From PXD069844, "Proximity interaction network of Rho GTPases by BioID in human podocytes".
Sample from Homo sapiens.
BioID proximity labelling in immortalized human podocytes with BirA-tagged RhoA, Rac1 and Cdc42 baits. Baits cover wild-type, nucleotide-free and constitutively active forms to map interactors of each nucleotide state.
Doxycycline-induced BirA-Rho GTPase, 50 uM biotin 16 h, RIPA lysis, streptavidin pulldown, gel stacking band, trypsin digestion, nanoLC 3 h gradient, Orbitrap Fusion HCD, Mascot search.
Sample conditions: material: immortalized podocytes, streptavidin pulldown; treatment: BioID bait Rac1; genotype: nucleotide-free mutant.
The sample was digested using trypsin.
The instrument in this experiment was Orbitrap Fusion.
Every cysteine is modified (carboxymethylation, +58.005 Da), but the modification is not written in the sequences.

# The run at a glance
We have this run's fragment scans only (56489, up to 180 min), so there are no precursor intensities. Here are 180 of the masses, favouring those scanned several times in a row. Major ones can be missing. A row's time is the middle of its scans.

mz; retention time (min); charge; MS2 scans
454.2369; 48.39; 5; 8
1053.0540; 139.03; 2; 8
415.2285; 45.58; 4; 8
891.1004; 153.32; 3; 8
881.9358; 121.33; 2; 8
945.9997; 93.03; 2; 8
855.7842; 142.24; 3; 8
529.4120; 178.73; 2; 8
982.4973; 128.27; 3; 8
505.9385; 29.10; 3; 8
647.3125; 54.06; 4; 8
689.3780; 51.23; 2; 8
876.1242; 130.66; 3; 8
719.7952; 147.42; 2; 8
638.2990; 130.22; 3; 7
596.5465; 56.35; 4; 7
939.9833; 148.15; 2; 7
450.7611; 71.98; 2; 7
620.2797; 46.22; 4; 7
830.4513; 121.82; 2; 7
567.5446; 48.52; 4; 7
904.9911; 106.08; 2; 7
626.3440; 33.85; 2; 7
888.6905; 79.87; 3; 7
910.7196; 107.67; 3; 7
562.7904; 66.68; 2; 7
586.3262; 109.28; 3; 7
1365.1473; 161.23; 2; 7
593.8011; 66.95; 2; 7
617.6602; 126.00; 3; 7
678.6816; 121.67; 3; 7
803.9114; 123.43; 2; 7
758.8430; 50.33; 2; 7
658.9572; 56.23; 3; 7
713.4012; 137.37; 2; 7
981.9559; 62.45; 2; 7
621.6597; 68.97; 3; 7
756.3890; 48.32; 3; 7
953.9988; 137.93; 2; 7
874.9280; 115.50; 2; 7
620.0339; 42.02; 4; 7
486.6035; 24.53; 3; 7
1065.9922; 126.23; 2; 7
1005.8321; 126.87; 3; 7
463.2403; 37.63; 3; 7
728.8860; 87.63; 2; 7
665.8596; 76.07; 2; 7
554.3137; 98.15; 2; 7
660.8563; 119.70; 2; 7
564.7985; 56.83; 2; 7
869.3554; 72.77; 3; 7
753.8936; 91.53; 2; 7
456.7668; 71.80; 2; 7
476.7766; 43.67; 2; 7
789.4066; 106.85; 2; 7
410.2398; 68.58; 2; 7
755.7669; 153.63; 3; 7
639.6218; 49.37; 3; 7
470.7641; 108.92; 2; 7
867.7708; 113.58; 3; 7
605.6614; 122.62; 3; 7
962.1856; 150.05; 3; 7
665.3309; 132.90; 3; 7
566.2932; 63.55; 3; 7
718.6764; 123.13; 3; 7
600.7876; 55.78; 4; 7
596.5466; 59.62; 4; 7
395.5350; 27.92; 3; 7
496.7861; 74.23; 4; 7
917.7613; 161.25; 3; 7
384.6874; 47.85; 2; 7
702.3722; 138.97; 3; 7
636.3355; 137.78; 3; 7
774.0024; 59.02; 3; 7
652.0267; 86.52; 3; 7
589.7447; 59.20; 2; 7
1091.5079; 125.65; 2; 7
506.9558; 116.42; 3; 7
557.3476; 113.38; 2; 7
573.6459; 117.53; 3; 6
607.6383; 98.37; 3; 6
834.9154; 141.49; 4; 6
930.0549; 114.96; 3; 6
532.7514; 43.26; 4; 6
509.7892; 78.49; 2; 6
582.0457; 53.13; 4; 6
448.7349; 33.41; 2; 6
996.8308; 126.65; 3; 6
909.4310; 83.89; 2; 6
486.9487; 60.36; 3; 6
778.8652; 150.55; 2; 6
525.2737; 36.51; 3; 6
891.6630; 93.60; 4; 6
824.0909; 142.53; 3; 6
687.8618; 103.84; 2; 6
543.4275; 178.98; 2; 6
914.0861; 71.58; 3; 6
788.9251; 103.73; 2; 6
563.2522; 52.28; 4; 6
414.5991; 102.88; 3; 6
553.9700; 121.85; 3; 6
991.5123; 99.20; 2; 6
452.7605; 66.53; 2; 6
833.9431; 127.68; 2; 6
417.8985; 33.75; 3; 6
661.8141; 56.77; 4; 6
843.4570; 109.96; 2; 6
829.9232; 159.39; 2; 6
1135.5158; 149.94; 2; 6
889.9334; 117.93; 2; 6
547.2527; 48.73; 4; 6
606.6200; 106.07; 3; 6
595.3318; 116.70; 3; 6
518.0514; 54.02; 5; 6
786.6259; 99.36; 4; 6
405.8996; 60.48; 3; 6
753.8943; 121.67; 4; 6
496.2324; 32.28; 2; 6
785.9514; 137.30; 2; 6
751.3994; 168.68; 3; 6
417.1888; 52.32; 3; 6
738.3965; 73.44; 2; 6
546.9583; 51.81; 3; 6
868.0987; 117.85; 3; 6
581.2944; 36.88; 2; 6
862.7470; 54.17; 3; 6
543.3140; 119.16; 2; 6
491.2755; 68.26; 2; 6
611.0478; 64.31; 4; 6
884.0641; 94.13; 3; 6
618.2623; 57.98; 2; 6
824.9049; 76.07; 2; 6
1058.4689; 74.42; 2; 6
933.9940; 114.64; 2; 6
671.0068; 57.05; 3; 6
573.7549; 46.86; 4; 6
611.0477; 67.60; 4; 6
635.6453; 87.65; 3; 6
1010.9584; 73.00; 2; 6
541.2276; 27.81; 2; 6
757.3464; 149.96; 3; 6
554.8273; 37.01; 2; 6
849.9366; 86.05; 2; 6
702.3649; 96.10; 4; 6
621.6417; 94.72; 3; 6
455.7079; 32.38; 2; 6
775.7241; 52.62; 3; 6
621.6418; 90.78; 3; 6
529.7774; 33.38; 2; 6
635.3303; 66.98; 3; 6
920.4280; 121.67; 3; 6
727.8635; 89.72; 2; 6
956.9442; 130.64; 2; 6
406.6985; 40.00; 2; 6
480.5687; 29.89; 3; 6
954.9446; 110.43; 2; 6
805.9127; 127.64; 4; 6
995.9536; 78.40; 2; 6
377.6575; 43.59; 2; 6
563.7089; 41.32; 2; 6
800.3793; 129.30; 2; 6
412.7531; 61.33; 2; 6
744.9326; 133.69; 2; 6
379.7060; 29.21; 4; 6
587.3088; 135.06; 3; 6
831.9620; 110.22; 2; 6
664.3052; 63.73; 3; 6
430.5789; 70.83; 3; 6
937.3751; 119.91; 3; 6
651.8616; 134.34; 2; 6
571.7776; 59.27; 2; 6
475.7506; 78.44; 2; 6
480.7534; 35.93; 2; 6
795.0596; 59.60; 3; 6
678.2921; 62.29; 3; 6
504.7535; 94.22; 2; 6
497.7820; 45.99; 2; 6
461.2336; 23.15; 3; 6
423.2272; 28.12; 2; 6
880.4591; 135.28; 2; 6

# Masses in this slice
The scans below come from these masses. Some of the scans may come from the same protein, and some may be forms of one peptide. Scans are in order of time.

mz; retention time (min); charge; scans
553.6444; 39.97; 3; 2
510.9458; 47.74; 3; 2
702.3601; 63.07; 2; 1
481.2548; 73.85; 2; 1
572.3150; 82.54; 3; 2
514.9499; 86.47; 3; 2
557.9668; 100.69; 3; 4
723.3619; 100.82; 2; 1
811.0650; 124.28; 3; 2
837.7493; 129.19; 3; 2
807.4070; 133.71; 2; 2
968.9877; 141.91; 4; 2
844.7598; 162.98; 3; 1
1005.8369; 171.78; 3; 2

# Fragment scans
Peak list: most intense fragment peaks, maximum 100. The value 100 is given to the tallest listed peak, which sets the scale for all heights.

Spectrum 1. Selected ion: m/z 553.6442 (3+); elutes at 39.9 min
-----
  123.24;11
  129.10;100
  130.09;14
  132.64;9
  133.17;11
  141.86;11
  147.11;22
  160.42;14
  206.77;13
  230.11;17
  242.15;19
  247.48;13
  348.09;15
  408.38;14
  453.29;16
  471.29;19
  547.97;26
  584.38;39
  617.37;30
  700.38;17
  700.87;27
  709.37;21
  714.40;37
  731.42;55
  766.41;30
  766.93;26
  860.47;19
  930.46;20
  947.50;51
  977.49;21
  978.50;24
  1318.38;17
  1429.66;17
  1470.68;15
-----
Match: KLQTLQSENSNLRK
Match confidence: very high, 99%
Fragment matches: y1-H2O at 129.10 | y1-NH3 at 130.09 | y1 at 147.11 | internal QT at 230.11 | internal LQ at 242.15 | b4-H2O at 453.29 | b4 at 471.29 | precursor-NH3³⁺ at 547.97 | b5 at 584.38 | y5 at 617.37 | y12-NH3²⁺ at 700.87 | y12²⁺ at 709.37 | y6-NH3 at 714.40 | y6 at 731.42 | y7 at 860.47 | y8-NH3 at 930.46 | y8 at 947.50

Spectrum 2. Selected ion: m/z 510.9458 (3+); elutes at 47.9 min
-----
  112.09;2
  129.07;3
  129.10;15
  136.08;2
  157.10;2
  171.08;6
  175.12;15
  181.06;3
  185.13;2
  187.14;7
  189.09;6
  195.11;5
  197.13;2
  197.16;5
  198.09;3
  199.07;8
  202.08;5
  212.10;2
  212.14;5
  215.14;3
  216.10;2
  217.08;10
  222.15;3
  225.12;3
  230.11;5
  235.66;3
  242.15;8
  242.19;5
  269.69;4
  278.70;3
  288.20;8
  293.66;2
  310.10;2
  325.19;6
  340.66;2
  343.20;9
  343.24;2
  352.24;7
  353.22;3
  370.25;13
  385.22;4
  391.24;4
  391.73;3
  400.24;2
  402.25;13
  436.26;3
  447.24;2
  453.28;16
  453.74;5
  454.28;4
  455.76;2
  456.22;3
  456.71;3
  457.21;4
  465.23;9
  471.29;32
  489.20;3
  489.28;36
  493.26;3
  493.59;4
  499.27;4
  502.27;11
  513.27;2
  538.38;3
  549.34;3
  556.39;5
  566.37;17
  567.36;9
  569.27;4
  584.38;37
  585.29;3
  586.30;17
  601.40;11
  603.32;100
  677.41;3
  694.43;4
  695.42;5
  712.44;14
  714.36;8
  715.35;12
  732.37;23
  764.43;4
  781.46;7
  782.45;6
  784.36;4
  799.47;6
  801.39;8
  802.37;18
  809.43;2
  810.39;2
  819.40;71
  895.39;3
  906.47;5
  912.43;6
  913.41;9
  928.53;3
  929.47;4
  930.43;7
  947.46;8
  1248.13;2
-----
Relative to scan 1, the neutral mass is about 128.10 Da lighter. Shared peaks include scan 1's b4 and b5. Shifted by that mass: that scan's y5 to 489.28 (y4 here), y6 to 603.32 (y5 here), y7 to 732.37 (y6 here), y8 to 819.40 (y7 here).
Match: KLQTLQSENSNLR
Match confidence: very high, 99%
Fragment matches: imm. R-NH3 at 112.09 | y1 at 175.12 | internal TL-CO at 187.14 | internal SE-CO at 189.09 | internal TL-H2O at 197.13 | internal QS-H2O at 198.09 | internal SE-H2O at 199.07 | internal NS at 202.08 | internal QT-H2O at 212.10 | internal TL at 215.14 | internal QS at 216.10 | internal SE at 217.08 | internal QT at 230.11 | internal LQ at 242.15 | b2 at 242.19 | y2 at 288.20 | internal LQT-H2O at 325.19 | internal LQT at 343.20 | b3-H2O at 352.24 | b3-NH3 at 353.22 | b3 at 370.25 | y3-NH3 at 385.22 | b7-H2O²⁺ at 391.24 | b7-NH3²⁺ at 391.73 | b7²⁺ at 400.24 | y3 at 402.25 | b4-H2O at 453.28 | b8-H2O²⁺ at 455.76 | y8-H2O²⁺ at 465.23 | b4 at 471.29 | y4 at 489.28 | b9-NH3²⁺ at 513.27 | a5 at 556.39 | b5-H2O at 566.37 | b5 at 584.38 | y5-NH3 at 586.30 | y5 at 603.32 | b6-H2O at 694.43 | b6-NH3 at 695.42 | b6 at 712.44 | y6-H2O at 714.36 | y6-NH3 at 715.35 | y6 at 732.37 | b7-H2O at 781.46 | b7-NH3 at 782.45 | b7 at 799.47 | y7-H2O at 801.39 | y7-NH3 at 802.37 | y7 at 819.40 | y8-NH3 at 930.43 | y8 at 947.46

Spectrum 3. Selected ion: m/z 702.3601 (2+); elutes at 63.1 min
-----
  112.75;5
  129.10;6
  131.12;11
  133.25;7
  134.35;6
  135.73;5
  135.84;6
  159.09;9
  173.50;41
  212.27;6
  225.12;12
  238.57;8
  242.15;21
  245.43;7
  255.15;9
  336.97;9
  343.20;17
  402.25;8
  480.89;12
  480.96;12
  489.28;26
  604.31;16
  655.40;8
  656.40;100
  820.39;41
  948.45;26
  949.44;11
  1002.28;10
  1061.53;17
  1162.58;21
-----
Match: LQTLQSEN[Deamidated]SNLR
Match confidence: very high, 98%
Fragment matches: b2-NH3 at 225.12 | b2 at 242.15 | b3 at 343.20 | y3 at 402.25 | y4 at 489.28 | y5 at 604.31 | y7 at 820.39 | y8 at 948.45 | y9 at 1061.53 | y10 at 1162.58

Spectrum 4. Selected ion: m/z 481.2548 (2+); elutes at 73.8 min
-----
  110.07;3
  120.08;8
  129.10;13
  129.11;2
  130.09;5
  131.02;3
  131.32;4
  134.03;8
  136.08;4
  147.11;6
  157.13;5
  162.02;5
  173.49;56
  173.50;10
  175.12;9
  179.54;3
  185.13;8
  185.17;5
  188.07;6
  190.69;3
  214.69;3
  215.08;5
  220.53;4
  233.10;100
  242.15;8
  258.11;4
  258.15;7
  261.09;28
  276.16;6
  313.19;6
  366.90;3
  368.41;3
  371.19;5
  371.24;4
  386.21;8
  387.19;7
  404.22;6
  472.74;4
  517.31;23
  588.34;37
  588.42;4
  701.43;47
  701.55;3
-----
Match: CVIALQEK
Match confidence: very high, 99%
Fragment matches: y1-H2O at 129.10 | y1-NH3 at 130.09 | a1 at 134.03 | y1 at 147.11 | internal IA-CO at 157.13 | internal IA at 185.13 | a2 at 233.10 | internal LQ at 242.15 | internal QE at 258.11 | y2-H2O at 258.15 | b2 at 261.09 | y2 at 276.16 | internal LQE at 371.19 | y3-H2O at 386.21 | y3-NH3 at 387.19 | y3 at 404.22 | precursor-NH3²⁺ at 472.74 | y4 at 517.31 | y5 at 588.34 | y6 at 701.43

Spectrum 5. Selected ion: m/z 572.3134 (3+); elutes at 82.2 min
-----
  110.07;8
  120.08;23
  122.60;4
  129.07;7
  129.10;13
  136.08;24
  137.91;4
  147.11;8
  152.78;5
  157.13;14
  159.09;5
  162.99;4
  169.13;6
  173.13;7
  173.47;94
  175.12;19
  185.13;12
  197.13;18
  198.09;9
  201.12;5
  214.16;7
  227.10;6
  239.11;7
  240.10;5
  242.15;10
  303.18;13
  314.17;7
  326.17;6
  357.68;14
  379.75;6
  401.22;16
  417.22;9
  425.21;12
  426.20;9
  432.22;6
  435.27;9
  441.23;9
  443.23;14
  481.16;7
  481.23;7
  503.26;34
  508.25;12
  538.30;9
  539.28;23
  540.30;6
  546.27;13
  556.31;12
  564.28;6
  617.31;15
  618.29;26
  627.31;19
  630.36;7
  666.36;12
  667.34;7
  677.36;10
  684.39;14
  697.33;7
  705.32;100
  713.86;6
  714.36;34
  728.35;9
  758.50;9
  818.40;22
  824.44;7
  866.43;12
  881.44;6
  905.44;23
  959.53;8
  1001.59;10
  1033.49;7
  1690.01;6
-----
Match: ALLHPLLQDPAEQNR
Match confidence: very high, 99%
Fragment matches: imm. H at 110.07 | a2 at 157.13 | y1 at 175.12 | b2 at 185.13 | y6²⁺ at 357.68 | b7²⁺ at 379.75 | y3 at 417.22 | b4 at 435.27 | y4 at 546.27 | y5 at 617.31 | y6-NH3 at 697.33 | y6 at 714.36 | b7 at 758.50 | b9 at 1001.59
Likely interfering peptide: QISNLQQSISDAEQR, 3+, precursor 572.96. Ions: b2 at 242.15 | y2 at 303.18 | y3 at 432.22 | b4 at 443.23 | y4 at 503.26 | b5 at 556.31 | y5 at 618.29 | y6 at 705.32 | y7 at 818.40 | y8 at 905.44 | y9 at 1033.49

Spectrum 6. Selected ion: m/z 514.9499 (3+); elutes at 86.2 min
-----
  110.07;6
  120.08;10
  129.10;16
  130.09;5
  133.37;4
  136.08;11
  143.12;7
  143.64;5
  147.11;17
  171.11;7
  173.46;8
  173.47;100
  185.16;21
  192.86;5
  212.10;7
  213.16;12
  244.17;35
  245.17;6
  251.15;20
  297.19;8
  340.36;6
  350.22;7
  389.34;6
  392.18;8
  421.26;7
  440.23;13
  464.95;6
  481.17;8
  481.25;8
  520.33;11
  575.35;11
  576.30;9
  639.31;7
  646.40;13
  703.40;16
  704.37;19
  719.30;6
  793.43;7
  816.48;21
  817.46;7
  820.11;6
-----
Match: IHVAVTEM[Oxidation]AALFPK
Match confidence: very high, 99%
Fragment matches: imm. H at 110.07 | imm. F at 120.08 | y1-H2O at 129.10 | y1-NH3 at 130.09 | y1 at 147.11 | y2 at 244.17 | b2 at 251.15 | b3 at 350.22 | b4 at 421.26 | b8-H2O²⁺ at 440.23 | b5 at 520.33 | y5 at 575.35 | y6 at 646.40 | y7 at 793.43

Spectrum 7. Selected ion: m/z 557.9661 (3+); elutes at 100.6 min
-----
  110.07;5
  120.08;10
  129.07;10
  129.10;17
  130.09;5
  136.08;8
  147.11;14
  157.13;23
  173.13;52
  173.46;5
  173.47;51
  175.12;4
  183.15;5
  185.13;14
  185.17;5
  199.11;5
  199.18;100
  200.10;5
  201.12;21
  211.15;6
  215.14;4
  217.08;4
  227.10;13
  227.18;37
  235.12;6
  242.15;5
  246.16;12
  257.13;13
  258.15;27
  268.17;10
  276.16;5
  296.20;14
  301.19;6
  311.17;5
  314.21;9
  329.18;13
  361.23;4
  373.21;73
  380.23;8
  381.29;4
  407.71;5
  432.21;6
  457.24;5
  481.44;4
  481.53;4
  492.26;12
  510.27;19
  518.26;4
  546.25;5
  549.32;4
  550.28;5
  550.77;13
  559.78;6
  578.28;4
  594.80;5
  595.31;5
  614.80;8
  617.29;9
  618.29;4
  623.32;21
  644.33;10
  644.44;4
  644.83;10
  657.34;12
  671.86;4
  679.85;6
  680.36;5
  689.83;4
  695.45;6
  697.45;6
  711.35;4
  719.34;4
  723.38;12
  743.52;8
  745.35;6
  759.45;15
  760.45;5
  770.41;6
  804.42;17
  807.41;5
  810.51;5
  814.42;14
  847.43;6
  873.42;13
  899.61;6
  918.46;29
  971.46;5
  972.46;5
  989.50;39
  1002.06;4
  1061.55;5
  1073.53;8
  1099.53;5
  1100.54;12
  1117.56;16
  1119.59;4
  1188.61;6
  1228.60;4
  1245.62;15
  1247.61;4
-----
Match: LLSLGAQANFFHPEK
Match confidence: very high, 99%
Fragment matches: imm. H at 110.07 | imm. F at 120.08 | internal GA at 129.07 | y1-H2O at 129.10 | y1-NH3 at 130.09 | y1 at 147.11 | internal LS-CO at 173.13 | internal PE-CO at 199.11 | a2 at 199.18 | internal AQ at 200.10 | internal LS at 201.12 | internal PE at 227.10 | b2 at 227.18 | internal HP at 235.12 | internal GAQ at 257.13 | y2-H2O at 258.15 | y2 at 276.16 | b3-H2O at 296.20 | b3 at 314.21 | internal SLGA at 329.18 | y3 at 373.21 | internal FFH at 432.21 | y4-H2O at 492.26 | y4 at 510.27 | internal NFFH at 546.25 | y9-H2O²⁺ at 550.28 | y9-NH3²⁺ at 550.77 | y10²⁺ at 594.80 | y11-NH3²⁺ at 614.80 | y11²⁺ at 623.32 | y5 at 657.34 | y12²⁺ at 679.85 | y13²⁺ at 723.38 | y6 at 804.42 | y7 at 918.46 | y8-H2O at 971.46 | y8-NH3 at 972.46 | y8 at 989.50 | y9-H2O at 1099.53 | y9-NH3 at 1100.54 | y9 at 1117.56 | y10 at 1188.61 | y11-NH3 at 1228.60 | y11 at 1245.62

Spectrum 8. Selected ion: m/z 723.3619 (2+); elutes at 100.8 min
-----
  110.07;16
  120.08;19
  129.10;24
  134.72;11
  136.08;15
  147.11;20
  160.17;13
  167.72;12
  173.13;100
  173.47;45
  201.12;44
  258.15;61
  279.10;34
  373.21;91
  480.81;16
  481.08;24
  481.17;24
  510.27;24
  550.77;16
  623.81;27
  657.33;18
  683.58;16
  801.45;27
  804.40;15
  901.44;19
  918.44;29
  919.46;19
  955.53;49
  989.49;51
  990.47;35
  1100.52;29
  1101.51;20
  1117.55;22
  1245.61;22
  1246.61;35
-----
Against scan 7, the neutral mass is about 226.17 Da lighter. The peaks in common include that scan's y3, y4, y5, y6, y7, y8, y9 and y11.
Match: SLGAQANFFHPEK
Match confidence: very high, 99%
Fragment matches: imm. H at 110.07 | imm. F at 120.08 | y1-H2O at 129.10 | y1 at 147.11 | a2 at 173.13 | b2 at 201.12 | b3 at 258.15 | y3 at 373.21 | y4 at 510.27 | y5 at 657.33 | y6 at 804.40 | y7-NH3 at 901.44 | y7 at 918.44 | y8 at 989.49 | y9-NH3 at 1100.52 | y9 at 1117.55 | y11 at 1245.61

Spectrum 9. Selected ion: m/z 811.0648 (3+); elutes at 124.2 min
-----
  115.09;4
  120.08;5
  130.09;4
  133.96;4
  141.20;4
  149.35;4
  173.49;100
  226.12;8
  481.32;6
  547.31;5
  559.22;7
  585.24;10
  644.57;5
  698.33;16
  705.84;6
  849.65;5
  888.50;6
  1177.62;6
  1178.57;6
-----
Match: no peptide assigned

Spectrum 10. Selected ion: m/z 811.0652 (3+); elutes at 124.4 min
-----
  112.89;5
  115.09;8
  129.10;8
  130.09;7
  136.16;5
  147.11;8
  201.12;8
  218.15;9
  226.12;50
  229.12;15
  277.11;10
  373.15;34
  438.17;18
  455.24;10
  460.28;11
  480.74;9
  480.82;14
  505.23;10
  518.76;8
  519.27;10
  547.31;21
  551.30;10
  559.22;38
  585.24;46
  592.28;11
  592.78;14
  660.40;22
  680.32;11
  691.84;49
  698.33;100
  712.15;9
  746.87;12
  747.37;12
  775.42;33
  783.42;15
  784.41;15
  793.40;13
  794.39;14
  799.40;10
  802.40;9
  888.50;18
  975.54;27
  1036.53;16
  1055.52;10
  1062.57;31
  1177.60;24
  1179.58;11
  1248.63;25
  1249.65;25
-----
Match: N[Deamidated]GQHFIIPQM[Oxidation]ADSSLDLSELAK
Match confidence: high, 95%
Fragment matches: y1-H2O at 129.10 | y1-NH3 at 130.09 | y1 at 147.11 | y2-NH3 at 201.12 | y2 at 218.15 | internal PQ at 226.12 | internal LD at 229.12 | internal PQM[Oxidation] at 373.15 | b4 at 438.17 | y4 at 460.28 | b9²⁺ at 518.76 | y5 at 547.31 | internal PQM[Oxidation]AD at 559.22 | b5 at 585.24 | b10²⁺ at 592.28 | b10²⁺ 13C at 592.78 | y6 at 660.40 | b6-H2O at 680.32 | b6 at 698.33 | y7 at 775.42 | b7-H2O at 793.40 | b7-NH3 at 794.39 | y8 at 888.50 | y9 at 975.54 | b9 at 1036.53 | y10 at 1062.57 | y11 at 1177.60 | y12 at 1248.63

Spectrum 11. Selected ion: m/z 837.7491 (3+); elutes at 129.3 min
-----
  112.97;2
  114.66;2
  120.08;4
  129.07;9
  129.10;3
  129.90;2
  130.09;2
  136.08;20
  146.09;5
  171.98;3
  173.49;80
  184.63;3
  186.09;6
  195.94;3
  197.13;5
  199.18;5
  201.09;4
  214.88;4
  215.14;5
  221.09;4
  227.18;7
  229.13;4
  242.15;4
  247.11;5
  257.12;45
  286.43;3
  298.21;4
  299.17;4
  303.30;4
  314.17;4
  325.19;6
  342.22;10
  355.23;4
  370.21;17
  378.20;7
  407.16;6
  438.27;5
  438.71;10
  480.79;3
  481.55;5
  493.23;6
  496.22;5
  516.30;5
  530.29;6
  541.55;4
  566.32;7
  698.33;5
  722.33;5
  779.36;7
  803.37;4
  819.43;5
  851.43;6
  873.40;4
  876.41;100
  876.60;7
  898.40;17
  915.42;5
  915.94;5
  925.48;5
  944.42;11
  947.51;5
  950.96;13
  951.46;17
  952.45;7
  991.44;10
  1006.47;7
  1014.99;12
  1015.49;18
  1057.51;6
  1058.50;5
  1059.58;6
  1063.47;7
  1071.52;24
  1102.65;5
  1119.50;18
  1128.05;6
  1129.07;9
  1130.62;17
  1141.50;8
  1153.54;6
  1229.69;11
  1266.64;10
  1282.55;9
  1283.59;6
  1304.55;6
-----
Match: AGQILQAELLAVYGADPGTQDSSGK, carrying a sodium ion in place of a proton (+21.982 Da) at an undetermined site
Match confidence: high, 90%
Fragment matches: b2 at 129.07 | y1-H2O at 129.10 | y1-NH3 at 130.09 | imm. Y at 136.08 | internal GQ at 186.09 | internal IL-CO at 199.18 | internal YG at 221.09 | internal IL at 227.18 | a3 at 229.13 | internal QI at 242.15 | b3 at 257.12 | internal LLA at 298.21 | internal GQI at 299.17 | a4 at 342.22 | internal QIL at 355.23 | b4 at 370.21 | y4 at 378.20 | internal YGAD at 407.16 | y9²⁺ at 438.71 | y5 at 493.23 | y10²⁺ at 496.22 | y7 at 722.33 | y8 at 779.36 | y9 at 876.41 | y18²⁺ at 915.42 | y19²⁺ at 950.96 | y19²⁺ 13C at 951.46 | y10 at 991.44 | y20-NH3²⁺ at 1006.47 | y20²⁺ at 1014.99 | y20²⁺ 13C at 1015.49 | b10 at 1059.58 | y21²⁺ at 1071.52 | y12 at 1119.50 | y22²⁺ at 1128.05 | b11 at 1130.62 | b12 at 1229.69 | y13 at 1282.55

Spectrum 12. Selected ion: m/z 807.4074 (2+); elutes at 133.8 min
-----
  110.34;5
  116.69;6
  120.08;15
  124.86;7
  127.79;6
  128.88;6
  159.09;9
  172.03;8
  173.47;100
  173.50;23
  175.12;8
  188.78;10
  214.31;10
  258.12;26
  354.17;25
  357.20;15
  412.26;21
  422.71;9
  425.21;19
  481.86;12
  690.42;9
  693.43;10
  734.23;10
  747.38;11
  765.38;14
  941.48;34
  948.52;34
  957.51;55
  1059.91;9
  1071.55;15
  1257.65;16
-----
Match: WAVWNPLLEADSGR
Match confidence: high, 90%
Fragment matches: imm. W at 159.09 | y1 at 175.12 | b2 at 258.12 | b3 at 357.20 | y7 at 747.38 | y9 at 957.51 | y10 at 1071.55 | y11 at 1257.65

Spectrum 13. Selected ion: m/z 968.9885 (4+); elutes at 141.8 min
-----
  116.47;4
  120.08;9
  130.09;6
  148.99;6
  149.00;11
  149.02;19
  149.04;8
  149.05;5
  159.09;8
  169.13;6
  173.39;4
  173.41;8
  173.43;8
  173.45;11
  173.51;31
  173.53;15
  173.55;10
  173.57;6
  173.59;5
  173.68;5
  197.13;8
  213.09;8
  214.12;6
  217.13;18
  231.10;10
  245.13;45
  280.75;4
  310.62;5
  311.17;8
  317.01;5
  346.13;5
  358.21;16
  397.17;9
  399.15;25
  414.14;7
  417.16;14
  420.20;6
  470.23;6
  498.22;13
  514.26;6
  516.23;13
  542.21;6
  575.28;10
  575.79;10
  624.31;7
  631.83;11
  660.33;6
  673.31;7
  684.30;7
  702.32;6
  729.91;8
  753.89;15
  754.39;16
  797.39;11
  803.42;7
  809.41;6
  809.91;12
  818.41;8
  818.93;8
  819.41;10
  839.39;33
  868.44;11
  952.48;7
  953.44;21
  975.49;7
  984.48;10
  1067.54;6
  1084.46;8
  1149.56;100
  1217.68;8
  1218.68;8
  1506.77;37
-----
Match: ETDAVWLATQNHSALVTETTVVPFLPVNPEYSSTR
Match confidence: high, 90%
Fragment matches: imm. F at 120.08 | imm. W at 159.09 | internal VP-CO at 169.13 | y3-NH3²⁺ at 173.59 | internal VP at 197.13 | b2-H2O at 213.09 | internal VN at 214.12 | internal PF-CO at 217.13 | b2 at 231.10 | internal PF at 245.13 | internal PVN at 311.17 | b3 at 346.13 | internal PFL at 358.21 | b4-H2O at 399.15 | b4 at 417.16 | y7²⁺ at 420.20 | b5-H2O at 498.22 | b5 at 516.23 | y10²⁺ at 575.28 | y10²⁺ 13C at 575.79 | y11²⁺ at 631.83 | b6-H2O at 684.30 | b6 at 702.32 | y13²⁺ at 753.89 | y13²⁺ 13C at 754.39 | b7-H2O at 797.39 | y14²⁺ at 803.42 | b15²⁺ at 819.41 | y7 at 839.39 | y8 at 953.44 | y10 at 1149.56 | y13 at 1506.77

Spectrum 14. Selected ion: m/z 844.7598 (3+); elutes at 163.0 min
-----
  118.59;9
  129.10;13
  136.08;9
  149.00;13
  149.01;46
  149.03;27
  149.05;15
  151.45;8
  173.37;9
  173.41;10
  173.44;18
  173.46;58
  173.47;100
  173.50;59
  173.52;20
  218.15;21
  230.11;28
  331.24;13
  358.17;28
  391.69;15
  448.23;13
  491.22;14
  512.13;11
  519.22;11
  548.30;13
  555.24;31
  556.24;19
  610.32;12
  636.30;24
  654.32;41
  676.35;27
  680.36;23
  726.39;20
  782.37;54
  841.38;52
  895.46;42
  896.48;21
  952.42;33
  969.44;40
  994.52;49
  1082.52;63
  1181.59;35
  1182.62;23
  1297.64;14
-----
Match: PGSPTDVQLVTQQVIQCAYDIAK
Match confidence: very high, 99%
Fragment matches: y1-H2O at 129.10 | imm. Y at 136.08 | y2 at 218.15 | internal TQ at 230.11 | y3 at 331.24 | internal TQQ at 358.17 | b6 at 555.24 | b7-H2O at 636.30 | b7 at 654.32 | y6 at 680.36 | b8 at 782.37 | y7 at 841.38 | b9 at 895.46 | y8-NH3 at 952.42 | y8 at 969.44 | b10 at 994.52 | y9 at 1082.52 | y10 at 1181.59

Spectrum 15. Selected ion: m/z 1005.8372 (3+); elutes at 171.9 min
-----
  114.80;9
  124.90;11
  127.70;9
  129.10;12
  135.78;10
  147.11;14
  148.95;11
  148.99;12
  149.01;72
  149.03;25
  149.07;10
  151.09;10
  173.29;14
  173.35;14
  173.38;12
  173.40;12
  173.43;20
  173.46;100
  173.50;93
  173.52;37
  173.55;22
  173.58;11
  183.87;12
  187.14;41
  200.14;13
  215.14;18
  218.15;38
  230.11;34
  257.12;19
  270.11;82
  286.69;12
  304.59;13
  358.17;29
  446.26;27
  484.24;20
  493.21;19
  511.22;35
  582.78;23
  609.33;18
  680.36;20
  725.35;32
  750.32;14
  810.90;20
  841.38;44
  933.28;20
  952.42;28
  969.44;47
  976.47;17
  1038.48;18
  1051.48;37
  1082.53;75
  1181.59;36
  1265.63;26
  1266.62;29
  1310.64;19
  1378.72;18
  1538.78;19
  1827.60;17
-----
Relative to scan 14, this peptide measures about 483.23 Da heavier. Recurring here: scan 14's y2, y6, y7, y8, y9 and y10. Moved by the same mass: scan 14's b6 to 1038.48 (b11 here).
Match: TLPGDPGSPTDVQLVTQQVIQCAYDIAK
Match confidence: very high, 99%
Fragment matches: y1-H2O at 129.10 | y1 at 147.11 | a2 at 187.14 | y2-H2O at 200.14 | b2 at 215.14 | y2 at 218.15 | internal PGD at 270.11 | internal TQQ at 358.17 | y4 at 446.26 | b5 at 484.24 | internal PGDPGS at 511.22 | y10-NH3²⁺ at 582.78 | y5 at 609.33 | y6 at 680.36 | b8 at 725.35 | y14-NH3²⁺ at 810.90 | y7 at 841.38 | y8-NH3 at 952.42 | y8 at 969.44 | b11 at 1038.48 | y9 at 1082.53 | y10 at 1181.59

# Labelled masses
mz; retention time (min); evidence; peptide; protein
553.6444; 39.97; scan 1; KLQTLQSENSNLRK; GIT2
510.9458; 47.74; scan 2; KLQTLQSENSNLR; GIT2
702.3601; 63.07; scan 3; LQTLQSEN[Deamidated]SNLR; GIT2
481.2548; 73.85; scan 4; CVIALQEK; CTNNA1
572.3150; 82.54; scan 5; ALLHPLLQDPAEQNR; NPHP4
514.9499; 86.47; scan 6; IHVAVTEM[Oxidation]AALFPK; GIT2
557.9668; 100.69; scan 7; LLSLGAQANFFHPEK; GIT2 (or a close relative)
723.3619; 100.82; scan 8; SLGAQANFFHPEK; GIT2 (or a close relative)
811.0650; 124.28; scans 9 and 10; N[Deamidated]GQHFIIPQM[Oxidation]ADSSLDLSELAK; GIT2
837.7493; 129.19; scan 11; AGQILQAELLAVYGADPGTQDSSGK, carrying a sodium ion in place of a proton (+21.982 Da) at an undetermined site; GIT2
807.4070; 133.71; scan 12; WAVWNPLLEADSGR; NPHP4
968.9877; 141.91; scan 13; ETDAVWLATQNHSALVTETTVVPFLPVNPEYSSTR; GIT2
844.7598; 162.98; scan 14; PGSPTDVQLVTQQVIQCAYDIAK; GIT2
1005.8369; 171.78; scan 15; TLPGDPGSPTDVQLVTQQVIQCAYDIAK; GIT2

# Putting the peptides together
- Scans 1, 2, 3, 6, 7, 8, 10, 11, 13, 14 and 15: 11 peptides of ARF GTPase-activating protein GIT2 (GIT2, Q14161). These scans cover residues 152-166, 177-201, 243-264, 293-327, 464-477, 676-689 and 717-744 of its 759 residues. 2 of the peptides could also come from a close relative.
- Scans 5 and 12: 2 peptides of Nephrocystin-4 (NPHP4, O75161). These scans cover residues 161-175 and 391-404 of its 1426 residues.